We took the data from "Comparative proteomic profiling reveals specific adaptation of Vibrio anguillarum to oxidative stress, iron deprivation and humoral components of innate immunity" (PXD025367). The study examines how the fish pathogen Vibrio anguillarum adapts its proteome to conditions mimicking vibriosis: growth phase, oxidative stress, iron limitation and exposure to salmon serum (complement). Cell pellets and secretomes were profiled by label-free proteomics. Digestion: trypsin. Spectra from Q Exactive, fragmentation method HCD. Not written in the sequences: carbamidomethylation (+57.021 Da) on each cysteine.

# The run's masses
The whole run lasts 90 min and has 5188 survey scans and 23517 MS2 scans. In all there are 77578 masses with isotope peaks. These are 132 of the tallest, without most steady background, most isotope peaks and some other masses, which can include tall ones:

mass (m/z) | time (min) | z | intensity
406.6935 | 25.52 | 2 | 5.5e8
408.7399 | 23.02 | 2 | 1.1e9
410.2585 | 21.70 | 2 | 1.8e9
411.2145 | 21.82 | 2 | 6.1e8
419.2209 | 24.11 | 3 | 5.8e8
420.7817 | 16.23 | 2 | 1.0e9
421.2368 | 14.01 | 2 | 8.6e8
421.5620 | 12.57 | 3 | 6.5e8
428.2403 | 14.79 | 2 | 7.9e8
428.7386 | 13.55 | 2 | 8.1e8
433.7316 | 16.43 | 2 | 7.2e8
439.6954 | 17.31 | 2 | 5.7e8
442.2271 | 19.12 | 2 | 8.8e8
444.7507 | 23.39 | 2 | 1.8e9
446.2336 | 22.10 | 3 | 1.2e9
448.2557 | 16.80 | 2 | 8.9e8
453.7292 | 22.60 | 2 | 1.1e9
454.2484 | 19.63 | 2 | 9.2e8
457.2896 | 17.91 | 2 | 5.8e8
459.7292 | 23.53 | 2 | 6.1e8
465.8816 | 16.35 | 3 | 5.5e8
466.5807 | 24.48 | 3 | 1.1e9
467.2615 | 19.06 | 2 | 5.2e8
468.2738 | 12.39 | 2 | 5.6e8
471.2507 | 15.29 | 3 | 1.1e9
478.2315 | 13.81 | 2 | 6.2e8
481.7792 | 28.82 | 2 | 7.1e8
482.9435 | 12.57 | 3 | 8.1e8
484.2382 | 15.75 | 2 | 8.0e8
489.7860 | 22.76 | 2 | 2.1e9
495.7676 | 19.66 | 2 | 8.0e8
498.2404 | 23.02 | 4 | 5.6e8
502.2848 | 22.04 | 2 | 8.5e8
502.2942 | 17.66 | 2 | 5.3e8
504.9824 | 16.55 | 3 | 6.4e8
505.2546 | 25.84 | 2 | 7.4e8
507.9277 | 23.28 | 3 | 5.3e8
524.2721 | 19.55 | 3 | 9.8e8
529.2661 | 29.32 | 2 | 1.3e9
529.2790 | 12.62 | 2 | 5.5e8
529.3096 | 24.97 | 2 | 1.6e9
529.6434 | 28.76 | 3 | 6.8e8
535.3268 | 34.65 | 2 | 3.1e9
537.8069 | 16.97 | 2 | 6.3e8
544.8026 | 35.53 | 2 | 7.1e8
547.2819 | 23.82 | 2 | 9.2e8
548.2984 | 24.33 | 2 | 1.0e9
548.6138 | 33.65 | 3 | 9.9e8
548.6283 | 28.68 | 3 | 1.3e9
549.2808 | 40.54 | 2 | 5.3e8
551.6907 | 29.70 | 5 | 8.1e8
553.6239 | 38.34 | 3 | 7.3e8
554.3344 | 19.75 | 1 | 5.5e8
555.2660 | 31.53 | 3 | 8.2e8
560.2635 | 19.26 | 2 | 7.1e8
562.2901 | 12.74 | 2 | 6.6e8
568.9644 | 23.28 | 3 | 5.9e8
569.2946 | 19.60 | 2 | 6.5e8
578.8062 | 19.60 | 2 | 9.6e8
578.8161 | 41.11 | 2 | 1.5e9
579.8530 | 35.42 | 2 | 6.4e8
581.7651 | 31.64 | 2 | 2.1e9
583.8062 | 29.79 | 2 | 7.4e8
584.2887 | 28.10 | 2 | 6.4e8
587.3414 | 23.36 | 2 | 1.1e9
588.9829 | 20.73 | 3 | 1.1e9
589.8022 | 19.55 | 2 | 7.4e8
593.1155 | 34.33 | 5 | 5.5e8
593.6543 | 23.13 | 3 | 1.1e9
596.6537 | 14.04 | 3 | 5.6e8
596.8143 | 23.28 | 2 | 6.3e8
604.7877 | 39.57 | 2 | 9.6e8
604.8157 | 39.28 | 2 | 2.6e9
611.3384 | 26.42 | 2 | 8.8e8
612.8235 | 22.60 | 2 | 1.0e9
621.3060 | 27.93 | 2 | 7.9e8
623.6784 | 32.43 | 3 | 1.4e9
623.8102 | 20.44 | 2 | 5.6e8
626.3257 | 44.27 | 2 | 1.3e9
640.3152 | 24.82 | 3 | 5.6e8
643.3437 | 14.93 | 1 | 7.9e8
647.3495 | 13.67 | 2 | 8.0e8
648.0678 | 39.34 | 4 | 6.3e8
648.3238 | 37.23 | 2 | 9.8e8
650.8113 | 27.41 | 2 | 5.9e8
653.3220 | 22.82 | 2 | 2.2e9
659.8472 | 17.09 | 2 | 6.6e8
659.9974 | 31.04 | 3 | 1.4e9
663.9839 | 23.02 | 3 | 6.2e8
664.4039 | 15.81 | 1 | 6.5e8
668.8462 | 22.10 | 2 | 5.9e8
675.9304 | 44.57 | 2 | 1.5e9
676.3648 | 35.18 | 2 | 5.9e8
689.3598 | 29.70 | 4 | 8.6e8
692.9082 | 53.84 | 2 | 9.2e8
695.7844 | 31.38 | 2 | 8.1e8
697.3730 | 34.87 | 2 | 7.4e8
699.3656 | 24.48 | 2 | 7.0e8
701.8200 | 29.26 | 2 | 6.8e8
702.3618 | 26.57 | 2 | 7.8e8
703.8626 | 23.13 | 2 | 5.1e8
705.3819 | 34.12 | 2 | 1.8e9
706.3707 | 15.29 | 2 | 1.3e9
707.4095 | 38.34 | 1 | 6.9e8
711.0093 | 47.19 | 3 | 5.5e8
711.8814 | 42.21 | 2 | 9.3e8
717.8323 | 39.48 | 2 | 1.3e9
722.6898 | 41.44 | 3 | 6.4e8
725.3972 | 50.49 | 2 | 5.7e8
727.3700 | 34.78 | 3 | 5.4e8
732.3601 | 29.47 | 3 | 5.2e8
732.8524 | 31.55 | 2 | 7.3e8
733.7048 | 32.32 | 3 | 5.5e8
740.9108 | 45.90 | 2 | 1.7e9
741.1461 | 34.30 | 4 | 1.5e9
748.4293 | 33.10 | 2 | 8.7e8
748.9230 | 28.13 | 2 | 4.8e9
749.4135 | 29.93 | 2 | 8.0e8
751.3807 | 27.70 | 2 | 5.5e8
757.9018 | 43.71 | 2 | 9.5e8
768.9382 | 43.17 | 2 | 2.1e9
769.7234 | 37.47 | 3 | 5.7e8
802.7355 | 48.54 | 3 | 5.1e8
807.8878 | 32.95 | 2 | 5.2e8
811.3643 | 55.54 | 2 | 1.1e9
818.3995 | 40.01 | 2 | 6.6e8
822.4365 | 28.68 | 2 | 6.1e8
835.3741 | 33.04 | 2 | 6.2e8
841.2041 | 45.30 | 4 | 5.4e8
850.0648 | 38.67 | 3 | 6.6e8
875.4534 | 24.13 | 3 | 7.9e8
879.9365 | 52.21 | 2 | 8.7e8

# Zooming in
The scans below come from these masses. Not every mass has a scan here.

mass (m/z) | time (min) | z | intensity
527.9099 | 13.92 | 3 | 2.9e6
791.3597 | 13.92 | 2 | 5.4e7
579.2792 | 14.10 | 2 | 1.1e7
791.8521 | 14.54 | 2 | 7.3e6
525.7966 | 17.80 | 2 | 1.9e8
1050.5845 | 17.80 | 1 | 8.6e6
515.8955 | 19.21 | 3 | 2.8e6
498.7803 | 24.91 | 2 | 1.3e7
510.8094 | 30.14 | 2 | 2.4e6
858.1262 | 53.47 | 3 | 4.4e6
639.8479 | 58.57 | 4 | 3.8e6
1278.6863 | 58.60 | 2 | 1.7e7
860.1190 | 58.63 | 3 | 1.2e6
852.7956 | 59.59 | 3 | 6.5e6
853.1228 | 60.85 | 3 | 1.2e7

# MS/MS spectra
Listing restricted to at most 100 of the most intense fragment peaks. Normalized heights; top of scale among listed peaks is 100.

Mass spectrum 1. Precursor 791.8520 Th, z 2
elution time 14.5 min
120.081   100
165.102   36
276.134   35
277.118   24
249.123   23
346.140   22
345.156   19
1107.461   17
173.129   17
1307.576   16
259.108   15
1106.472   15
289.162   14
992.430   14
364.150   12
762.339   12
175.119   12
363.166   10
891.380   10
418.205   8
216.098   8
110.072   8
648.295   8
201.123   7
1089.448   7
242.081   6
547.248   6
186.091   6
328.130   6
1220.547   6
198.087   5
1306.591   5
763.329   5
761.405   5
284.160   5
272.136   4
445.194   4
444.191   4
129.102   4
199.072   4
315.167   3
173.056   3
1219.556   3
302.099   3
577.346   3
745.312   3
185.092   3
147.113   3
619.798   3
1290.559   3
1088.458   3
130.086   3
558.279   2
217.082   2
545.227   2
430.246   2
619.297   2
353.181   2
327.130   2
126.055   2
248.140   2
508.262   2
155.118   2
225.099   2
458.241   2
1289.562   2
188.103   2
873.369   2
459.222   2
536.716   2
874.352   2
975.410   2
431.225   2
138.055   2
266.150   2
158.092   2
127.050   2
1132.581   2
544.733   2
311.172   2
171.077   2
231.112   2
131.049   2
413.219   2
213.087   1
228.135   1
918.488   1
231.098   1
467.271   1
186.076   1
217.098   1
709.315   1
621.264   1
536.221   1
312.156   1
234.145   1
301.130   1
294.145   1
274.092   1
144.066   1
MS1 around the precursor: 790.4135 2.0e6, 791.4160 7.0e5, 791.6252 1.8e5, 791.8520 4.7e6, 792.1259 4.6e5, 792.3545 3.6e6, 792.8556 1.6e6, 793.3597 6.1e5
Proposed peptide: FQSIN[+0.9840]TENTEENR, probability 75%; else none of these, probability 25%
Identified fragments:
175.119	y1
289.162	y2
418.205	y3
547.248	y4
648.295	y5
762.339	y6
891.380	y7
992.430	y8
1107.461	y9
1220.547	y10
1307.576	y11
276.134	b2
363.166	b3
158.092	y1-NH3
272.136	y2-NH3
745.312	y6-NH3
873.369	y7-H2O
874.352	y7-NH3
975.410	y8-NH3
1089.448	y9-H2O
545.227	y9-H2O++
1289.562	y11-H2O
709.315	y12-H2O++
259.108	b2-NH3
345.156	b3-H2O
346.140	b3-NH3
458.241	b4-H2O
459.222	b4-NH3
248.140	a2
173.129	internal SI-CO
188.103	internal QS-CO
198.087	internal QS-H2O
199.072	internal N[+0.9840]T-H2O
201.123	internal SI
213.087	internal TE-H2O
216.098	internal QS
217.082	internal N[+0.9840]T
231.098	internal TE
120.081	imm(F)
1290.559	y11-H2O isotope

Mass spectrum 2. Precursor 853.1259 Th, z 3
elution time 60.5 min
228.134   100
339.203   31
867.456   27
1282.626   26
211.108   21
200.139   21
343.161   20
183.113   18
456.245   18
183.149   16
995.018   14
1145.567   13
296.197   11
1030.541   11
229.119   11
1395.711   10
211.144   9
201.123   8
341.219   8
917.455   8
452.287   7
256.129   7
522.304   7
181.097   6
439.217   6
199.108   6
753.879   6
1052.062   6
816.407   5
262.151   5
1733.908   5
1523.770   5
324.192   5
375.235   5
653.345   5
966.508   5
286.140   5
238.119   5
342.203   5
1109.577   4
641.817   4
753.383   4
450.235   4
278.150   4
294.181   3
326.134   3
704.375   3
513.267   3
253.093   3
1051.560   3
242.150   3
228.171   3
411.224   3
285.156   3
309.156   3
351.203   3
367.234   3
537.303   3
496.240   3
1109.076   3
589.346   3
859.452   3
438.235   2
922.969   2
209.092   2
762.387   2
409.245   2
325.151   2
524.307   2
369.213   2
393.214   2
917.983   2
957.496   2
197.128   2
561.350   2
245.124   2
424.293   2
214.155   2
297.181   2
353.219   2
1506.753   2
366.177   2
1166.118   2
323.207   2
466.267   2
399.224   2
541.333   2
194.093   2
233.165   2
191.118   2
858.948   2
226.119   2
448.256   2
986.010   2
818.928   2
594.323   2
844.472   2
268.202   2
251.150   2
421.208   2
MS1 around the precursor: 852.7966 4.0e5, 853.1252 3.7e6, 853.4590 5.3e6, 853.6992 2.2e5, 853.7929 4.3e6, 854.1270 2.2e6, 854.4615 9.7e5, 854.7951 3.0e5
Proposed peptide: INLN[+0.9840]LGPTPIQIHDLTYMFLSR, probability 98%
Identified fragments:
262.151	y2
375.235	y3
522.304	y4
653.345	y5
816.407	y6
917.455	y7
1030.541	y8
1145.567	y9
1282.626	y10
641.817	y10++
1395.711	y11
1523.770	y12
762.387	y12++
818.928	y13++
1733.908	y14
867.456	y14++
917.983	y15++
966.508	y16++
995.018	y17++
1051.560	y18++
1109.076	y19++
228.134	b2
341.219	b3
456.245	b4
245.124	y2-NH3
1506.753	y12-NH3
753.383	y12-H2O++
753.879	y12-NH3++
858.948	y14-NH3++
957.496	y16-H2O++
986.010	y17-H2O++
211.108	b2-NH3
323.207	b3-H2O
324.192	b3-NH3
438.235	b4-H2O
439.217	b4-NH3
200.139	a2
181.097	internal PT-H2O
183.113	internal LS-H2O
183.149	internal PI-CO
199.108	internal PT
201.123	internal LS
211.144	internal PI
214.155	internal IQ-CO
229.119	internal LN[+0.9840]
238.119	internal GPT-H2O
242.150	internal IQ
251.150	internal IH
253.093	internal HD
256.129	internal GPT
286.140	internal N[+0.9840]LG
339.203	internal PIQ
342.203	internal LN[+0.9840]L
343.161	internal NLN[+0.9840]
366.177	internal IHD
369.213	internal LGPT
399.224	internal LN[+0.9840]LG
409.245	internal PTPI
452.287	internal PIQI
537.303	internal PTPIQ
589.346	internal PIQIH
704.375	internal PIQIHD
859.452	y14-NH3++ isotope
1052.062	y18++ isotope
1109.577	y19++ isotope

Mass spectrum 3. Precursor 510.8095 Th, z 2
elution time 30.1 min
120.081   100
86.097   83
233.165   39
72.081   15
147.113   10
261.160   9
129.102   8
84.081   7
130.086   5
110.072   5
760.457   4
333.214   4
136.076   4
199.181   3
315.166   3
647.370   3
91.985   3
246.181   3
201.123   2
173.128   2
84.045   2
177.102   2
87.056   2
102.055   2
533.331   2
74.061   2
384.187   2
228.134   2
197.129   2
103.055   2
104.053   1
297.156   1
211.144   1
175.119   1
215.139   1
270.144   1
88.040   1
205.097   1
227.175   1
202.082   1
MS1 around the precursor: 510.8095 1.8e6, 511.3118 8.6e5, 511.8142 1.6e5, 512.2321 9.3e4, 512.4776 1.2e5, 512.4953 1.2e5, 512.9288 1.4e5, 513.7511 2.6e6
Proposed peptide: not identified

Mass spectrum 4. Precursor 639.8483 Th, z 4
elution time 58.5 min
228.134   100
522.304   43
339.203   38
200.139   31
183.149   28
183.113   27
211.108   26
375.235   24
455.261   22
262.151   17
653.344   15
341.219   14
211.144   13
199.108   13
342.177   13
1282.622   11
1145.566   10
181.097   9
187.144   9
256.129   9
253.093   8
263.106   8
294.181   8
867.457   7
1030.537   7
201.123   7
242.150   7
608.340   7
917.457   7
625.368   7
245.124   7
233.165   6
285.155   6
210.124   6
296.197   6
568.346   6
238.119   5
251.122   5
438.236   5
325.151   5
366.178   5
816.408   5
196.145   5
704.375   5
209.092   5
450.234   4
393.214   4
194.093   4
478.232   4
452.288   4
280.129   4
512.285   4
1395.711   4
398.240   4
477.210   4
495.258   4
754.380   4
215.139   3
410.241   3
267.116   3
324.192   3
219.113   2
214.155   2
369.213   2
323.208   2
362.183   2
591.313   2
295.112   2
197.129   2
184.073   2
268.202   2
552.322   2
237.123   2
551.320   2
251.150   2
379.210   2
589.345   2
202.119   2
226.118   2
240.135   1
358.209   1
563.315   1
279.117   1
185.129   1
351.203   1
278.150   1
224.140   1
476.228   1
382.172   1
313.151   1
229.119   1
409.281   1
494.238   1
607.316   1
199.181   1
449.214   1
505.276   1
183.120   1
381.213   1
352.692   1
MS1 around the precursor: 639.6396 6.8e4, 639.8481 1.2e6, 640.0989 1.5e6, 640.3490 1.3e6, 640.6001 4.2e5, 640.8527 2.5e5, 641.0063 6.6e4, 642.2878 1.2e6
Against scan 2, the neutral mass is about 0.99 Da lighter. Recurring here: scan 2's y5, y6, y7, y8, y9, y10, y11 and y14++. Moved by the same mass: that scan's b4 to 455.261.
Proposed peptide: INLNLGPTPIQIHDLTYMFLSR, probability 99%
Identified fragments:
262.151	y2
375.235	y3
522.304	y4
653.344	y5
816.408	y6
917.457	y7
1030.537	y8
1145.566	y9
1282.622	y10
1395.711	y11
867.457	y14++
228.134	b2
341.219	b3
455.261	b4
568.346	b5
625.368	b6
245.124	y2-NH3
358.209	y3-NH3
505.276	y4-NH3
210.124	b2-H2O
211.108	b2-NH3
323.208	b3-H2O
324.192	b3-NH3
438.236	b4-NH3
551.320	b5-NH3
608.340	b6-NH3
200.139	a2
181.097	internal PT-H2O
183.113	internal LS-H2O
183.149	internal PI-CO
187.144	internal LT-CO
197.129	internal LT-H2O
199.108	internal PT
201.123	internal LS
211.144	internal PI
214.155	internal IQ-CO
215.139	internal LT
229.119	internal DL
238.119	internal GPT-H2O
242.150	internal IQ
251.122	internal MF-CO
251.150	internal IH
253.093	internal HD
256.129	internal GPT
267.116	internal YM-CO
279.117	internal MF
285.155	internal NLG
295.112	internal YM
339.203	internal PIQ
342.177	internal NLN
366.178	internal IHD
369.213	internal LGPT
379.210	internal QIH
398.240	internal LNLG
452.288	internal PIQI
494.238	internal QIHD
589.345	internal PIQIH
704.375	internal PIQIHD

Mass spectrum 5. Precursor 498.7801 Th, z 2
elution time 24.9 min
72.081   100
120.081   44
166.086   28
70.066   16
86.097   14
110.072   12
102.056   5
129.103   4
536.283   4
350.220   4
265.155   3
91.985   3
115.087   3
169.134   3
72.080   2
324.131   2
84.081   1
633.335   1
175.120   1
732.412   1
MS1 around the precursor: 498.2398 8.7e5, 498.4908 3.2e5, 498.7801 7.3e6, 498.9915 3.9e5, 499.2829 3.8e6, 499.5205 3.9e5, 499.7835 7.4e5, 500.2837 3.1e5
Proposed peptide: VLHGEPVVF, probability 99%
Identified fragments:
166.086	y1
265.155	y2
350.220	b3
536.283	b5
633.335	b6
732.412	b7
324.131	internal HGE
70.066	imm(P)
72.081	imm(V)
86.097	imm(L/I)
102.056	imm(E)
110.072	imm(H)
120.081	imm(F)

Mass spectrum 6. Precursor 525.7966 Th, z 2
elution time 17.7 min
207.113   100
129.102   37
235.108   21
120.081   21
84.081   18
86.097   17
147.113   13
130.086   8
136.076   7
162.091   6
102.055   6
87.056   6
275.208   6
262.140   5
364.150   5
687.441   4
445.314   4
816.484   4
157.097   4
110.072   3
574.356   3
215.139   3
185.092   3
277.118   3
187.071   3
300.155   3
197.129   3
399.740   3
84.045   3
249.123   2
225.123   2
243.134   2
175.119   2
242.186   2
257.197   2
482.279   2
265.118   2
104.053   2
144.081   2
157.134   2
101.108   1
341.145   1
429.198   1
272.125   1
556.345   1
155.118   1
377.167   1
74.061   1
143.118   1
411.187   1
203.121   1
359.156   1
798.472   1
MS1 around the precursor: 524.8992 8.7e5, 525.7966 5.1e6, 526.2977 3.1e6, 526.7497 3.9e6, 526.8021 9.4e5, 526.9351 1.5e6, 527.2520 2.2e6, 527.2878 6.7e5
Proposed peptide: SFEIEGLKK, probability 99%
Identified fragments:
147.113	y1
275.208	y2
445.314	y4
574.356	y5
687.441	y6
816.484	y7
482.279	y8++
235.108	b2
364.150	b3
129.102	y1-H2O
130.086	y1-NH3
257.197	y2-H2O
556.345	y5-H2O
798.472	y7-H2O
399.740	y7-H2O++
207.113	a2
187.071	internal EG
215.139	internal EI-CO
225.123	internal EI-H2O
242.186	internal LK
243.134	internal EI
249.123	internal FE-CO
277.118	internal FE
300.155	internal IEG
429.198	internal EIEG
84.045	imm(E-H2O)
84.081	imm(K-NH3)
86.097	imm(L/I)
101.108	imm(K)
102.055	imm(E)
120.081	imm(F)

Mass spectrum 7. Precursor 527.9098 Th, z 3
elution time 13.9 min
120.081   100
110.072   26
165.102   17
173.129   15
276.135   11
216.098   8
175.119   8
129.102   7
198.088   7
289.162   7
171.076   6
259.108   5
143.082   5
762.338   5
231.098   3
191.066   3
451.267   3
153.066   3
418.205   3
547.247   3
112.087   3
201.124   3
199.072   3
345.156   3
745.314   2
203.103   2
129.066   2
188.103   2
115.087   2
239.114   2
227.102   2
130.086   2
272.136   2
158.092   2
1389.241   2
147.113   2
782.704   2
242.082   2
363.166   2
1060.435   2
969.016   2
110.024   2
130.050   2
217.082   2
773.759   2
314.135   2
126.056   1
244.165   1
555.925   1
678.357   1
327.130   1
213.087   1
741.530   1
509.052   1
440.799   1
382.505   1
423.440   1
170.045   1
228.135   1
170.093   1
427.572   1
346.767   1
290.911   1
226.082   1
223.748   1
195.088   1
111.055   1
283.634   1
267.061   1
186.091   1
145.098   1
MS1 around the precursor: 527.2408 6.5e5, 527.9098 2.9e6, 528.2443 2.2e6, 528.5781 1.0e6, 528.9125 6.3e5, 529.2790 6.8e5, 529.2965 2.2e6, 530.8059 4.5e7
Proposed peptide: FQSINTENTEENR, probability 99%
Identified fragments:
175.119	y1
289.162	y2
418.205	y3
547.247	y4
762.338	y6
276.135	b2
363.166	b3
158.092	y1-NH3
272.136	y2-NH3
745.314	y6-NH3
259.108	b2-NH3
345.156	b3-H2O
173.129	internal SI-CO
188.103	internal QS-CO
198.088	internal QS-H2O
201.124	internal SI
203.103	internal TE-CO
213.087	internal TE-H2O
216.098	internal QS
228.135	internal IN
231.098	internal TE
112.087	imm(R-NH3)
120.081	imm(F)

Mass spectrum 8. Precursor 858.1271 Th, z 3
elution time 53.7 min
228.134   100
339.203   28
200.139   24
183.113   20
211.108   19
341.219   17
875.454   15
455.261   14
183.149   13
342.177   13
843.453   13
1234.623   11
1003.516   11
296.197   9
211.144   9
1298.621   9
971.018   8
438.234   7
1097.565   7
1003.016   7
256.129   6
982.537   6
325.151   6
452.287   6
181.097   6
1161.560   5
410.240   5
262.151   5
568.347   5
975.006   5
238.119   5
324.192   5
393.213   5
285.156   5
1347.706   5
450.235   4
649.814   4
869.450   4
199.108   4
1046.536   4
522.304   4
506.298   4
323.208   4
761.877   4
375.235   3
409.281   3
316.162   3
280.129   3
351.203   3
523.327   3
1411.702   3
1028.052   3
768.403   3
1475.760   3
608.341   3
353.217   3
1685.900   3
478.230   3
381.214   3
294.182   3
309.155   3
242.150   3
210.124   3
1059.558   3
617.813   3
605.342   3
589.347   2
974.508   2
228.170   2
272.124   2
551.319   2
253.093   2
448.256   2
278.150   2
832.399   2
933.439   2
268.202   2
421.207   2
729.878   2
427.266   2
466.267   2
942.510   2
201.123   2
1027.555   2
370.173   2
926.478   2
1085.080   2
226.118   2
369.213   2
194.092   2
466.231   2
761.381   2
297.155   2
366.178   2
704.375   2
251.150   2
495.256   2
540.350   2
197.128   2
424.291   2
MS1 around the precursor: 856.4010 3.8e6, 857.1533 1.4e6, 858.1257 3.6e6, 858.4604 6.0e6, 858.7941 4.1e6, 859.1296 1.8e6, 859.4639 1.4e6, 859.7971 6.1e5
Relative to scan 4, this peptide measures about 16.00 Da heavier. Recurring here: that scan's b2, b3, b4, b5, y2, y3 and y4. Moved by the same mass: scan 4's y6 to 832.399, y8 to 1046.536, y9 to 1161.560, y10 to 1298.621, y11 to 1411.702.
Proposed peptide: INLNLGPTPIQIHDLTYM[+15.9949]FLSR, probability 99%
Identified fragments:
262.151	y2
375.235	y3
522.304	y4
832.399	y6
1046.536	y8
1161.560	y9
1298.621	y10
649.814	y10++
1411.702	y11
875.454	y14++
974.508	y16++
1003.016	y17++
1059.558	y18++
228.134	b2
341.219	b3
455.261	b4
568.347	b5
605.342	y5-CH4SO
768.403	y6-CH4SO
869.450	y7-CH4SO
982.537	y8-CH4SO
1097.565	y9-CH4SO
1234.623	y10-CH4SO
617.813	y10-CH4SO++
1347.706	y11-CH4SO
1475.760	y12-CH4SO
761.381	y12-H2O++
761.877	y12-NH3++
1685.900	y14-CH4SO
843.453	y14-CH4SO++
942.510	y16-CH4SO++
971.018	y17-CH4SO++
1027.555	y18-CH4SO++
210.124	b2-H2O
211.108	b2-NH3
323.208	b3-H2O
324.192	b3-NH3
438.234	b4-NH3
551.319	b5-NH3
608.341	b6-NH3
200.139	a2
427.266	a4
540.350	a5
181.097	internal PT-H2O
183.113	internal LS-H2O
183.149	internal PI-CO
199.108	internal PT
201.123	internal LS
211.144	internal PI
238.119	internal GPT-H2O
242.150	internal IQ
251.150	internal IH
253.093	internal HD
256.129	internal GPT
285.156	internal NLG
339.203	internal PIQ
342.177	internal NLN
366.178	internal IHD
369.213	internal LGPT
452.287	internal PIQI
589.347	internal PIQIH
704.375	internal PIQIHD
975.006	y16++ isotope
1003.516	y17++ isotope
1028.052	y18-CH4SO++ isotope

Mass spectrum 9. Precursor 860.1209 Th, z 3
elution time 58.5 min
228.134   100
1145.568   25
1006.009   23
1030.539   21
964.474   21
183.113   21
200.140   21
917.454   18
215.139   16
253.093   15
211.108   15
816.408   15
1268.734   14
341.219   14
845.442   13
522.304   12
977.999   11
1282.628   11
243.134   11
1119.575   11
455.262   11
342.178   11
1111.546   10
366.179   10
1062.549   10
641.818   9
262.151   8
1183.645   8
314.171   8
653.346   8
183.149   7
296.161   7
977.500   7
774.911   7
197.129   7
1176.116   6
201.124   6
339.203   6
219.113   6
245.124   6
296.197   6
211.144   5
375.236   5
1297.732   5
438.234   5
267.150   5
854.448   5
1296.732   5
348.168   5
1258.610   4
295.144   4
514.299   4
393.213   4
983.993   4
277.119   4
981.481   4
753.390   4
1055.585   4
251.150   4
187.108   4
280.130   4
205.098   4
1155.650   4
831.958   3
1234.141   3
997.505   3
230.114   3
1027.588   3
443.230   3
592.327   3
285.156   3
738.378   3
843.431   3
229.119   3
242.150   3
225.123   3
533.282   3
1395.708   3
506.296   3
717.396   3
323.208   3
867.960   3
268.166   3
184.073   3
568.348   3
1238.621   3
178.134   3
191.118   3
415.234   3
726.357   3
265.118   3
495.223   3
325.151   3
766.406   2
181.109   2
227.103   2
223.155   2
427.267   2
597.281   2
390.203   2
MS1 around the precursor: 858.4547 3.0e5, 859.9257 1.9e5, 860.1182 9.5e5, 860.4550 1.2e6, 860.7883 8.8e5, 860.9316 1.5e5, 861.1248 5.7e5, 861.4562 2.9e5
Proposed peptide: unknown

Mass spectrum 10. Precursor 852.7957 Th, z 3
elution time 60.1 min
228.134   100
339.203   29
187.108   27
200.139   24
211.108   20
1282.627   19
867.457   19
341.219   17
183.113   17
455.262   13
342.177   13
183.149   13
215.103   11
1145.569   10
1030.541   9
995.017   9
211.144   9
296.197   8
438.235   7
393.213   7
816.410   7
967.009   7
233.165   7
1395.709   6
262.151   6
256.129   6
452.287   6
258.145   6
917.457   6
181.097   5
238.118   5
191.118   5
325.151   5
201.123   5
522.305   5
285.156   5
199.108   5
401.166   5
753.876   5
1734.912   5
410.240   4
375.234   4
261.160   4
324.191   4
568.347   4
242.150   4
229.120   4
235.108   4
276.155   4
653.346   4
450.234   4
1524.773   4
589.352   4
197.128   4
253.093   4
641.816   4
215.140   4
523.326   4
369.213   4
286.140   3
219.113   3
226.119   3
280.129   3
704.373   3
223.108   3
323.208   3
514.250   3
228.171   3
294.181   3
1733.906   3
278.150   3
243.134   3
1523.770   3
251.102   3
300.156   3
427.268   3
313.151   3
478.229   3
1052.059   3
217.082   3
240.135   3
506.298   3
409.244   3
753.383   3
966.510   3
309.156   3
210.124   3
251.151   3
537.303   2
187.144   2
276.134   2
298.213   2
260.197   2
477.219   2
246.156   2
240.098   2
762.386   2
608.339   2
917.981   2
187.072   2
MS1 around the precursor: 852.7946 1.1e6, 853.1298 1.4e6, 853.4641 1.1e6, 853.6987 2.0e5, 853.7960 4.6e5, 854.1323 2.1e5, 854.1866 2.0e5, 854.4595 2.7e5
Same neutral mass as scan 4, in a different charge state, but 2 min later. The peaks in common include that scan's y5, y6, y7, y8, y9, y10, y11 and y14++.
Proposed peptide: INLNLGPTPIQIHDLTYMFLSR, probability 99%
Identified fragments:
262.151	y2
375.234	y3
522.305	y4
653.346	y5
816.410	y6
917.457	y7
1030.541	y8
1145.569	y9
1282.627	y10
641.816	y10++
1395.709	y11
1523.770	y12
762.386	y12++
1733.906	y14
867.457	y14++
917.981	y15++
966.510	y16++
995.017	y17++
228.134	b2
341.219	b3
455.262	b4
568.347	b5
753.383	y12-H2O++
753.876	y12-NH3++
210.124	b2-H2O
211.108	b2-NH3
323.208	b3-H2O
324.191	b3-NH3
438.235	b4-NH3
608.339	b6-NH3
200.139	a2
427.268	a4
181.097	internal PT-H2O
183.113	internal LS-H2O
183.149	internal PI-CO
187.144	internal LT-CO
197.128	internal LT-H2O
199.108	internal PT
201.123	internal LS
211.144	internal PI
215.140	internal LT
229.120	internal DL
233.165	internal FL-CO
238.118	internal GPT-H2O
242.150	internal IQ
251.151	internal IH
253.093	internal HD
256.129	internal GPT
261.160	internal FL
285.156	internal NLG
339.203	internal PIQ
342.177	internal NLN
369.213	internal LGPT
409.244	internal PTPI
452.287	internal PIQI
537.303	internal PTPIQ
704.373	internal PIQIHD
1524.773	y12 isotope
1734.912	y14 isotope

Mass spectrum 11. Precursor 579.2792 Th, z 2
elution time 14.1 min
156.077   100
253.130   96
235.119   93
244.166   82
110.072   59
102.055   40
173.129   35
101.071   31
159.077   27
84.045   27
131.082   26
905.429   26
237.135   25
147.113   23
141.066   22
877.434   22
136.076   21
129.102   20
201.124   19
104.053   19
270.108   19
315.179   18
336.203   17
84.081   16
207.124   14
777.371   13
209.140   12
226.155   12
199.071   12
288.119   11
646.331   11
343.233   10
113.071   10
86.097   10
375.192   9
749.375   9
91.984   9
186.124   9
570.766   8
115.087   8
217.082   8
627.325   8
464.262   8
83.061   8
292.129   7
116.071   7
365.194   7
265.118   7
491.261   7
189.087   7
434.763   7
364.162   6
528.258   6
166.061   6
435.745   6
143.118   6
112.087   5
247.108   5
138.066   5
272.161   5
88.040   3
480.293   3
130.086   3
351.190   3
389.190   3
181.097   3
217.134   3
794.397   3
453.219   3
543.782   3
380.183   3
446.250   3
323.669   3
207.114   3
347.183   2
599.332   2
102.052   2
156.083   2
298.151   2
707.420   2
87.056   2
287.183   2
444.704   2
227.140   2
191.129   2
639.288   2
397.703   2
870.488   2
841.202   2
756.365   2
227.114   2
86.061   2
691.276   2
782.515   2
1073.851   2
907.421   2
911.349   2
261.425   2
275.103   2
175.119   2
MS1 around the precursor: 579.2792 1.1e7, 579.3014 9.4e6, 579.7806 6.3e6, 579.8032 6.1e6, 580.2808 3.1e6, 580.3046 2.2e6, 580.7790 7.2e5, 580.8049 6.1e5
Proposed peptide: ASRPFSMQPH, probability 98%
Identified fragments:
156.077	y1
253.130	y2
159.077	b2
315.179	b3
646.331	b6
323.669	b6++
777.371	b7
389.190	b7++
905.429	b8
453.219	b8++
138.066	y1-H2O
235.119	y2-H2O
364.162	y3-NH3
141.066	b2-H2O
298.151	b3-NH3
380.183	b7-H2O++
444.704	b8-NH3++
131.082	a2
287.183	a3
749.375	a7
877.434	a8
570.766	prec-NH3++
84.045	imm(Q-NH3)
101.071	imm(Q)
104.053	imm(M)
110.072	imm(H)
112.087	imm(R-NH3)

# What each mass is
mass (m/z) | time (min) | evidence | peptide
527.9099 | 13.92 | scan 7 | FQSINTENTEENR
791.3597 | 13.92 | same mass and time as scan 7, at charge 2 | FQSINTENTEENR
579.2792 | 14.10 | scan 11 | ASRPFSMQPH
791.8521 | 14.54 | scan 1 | FQSIN[+0.9840]TENTEENR (uncertain)
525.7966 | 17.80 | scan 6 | SFEIEGLKK
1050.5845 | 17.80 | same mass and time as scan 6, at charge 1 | SFEIEGLKK
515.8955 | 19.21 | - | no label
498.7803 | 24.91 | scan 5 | VLHGEPVVF
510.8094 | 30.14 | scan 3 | no label
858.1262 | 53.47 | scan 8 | INLNLGPTPIQIHDLTYM[+15.9949]FLSR
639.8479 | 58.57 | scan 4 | INLNLGPTPIQIHDLTYMFLSR
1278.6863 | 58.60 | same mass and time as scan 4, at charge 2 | INLNLGPTPIQIHDLTYMFLSR
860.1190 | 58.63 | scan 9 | no label
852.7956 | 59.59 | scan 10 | INLNLGPTPIQIHDLTYMFLSR
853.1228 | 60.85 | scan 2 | INLN[+0.9840]LGPTPIQIHDLTYMFLSR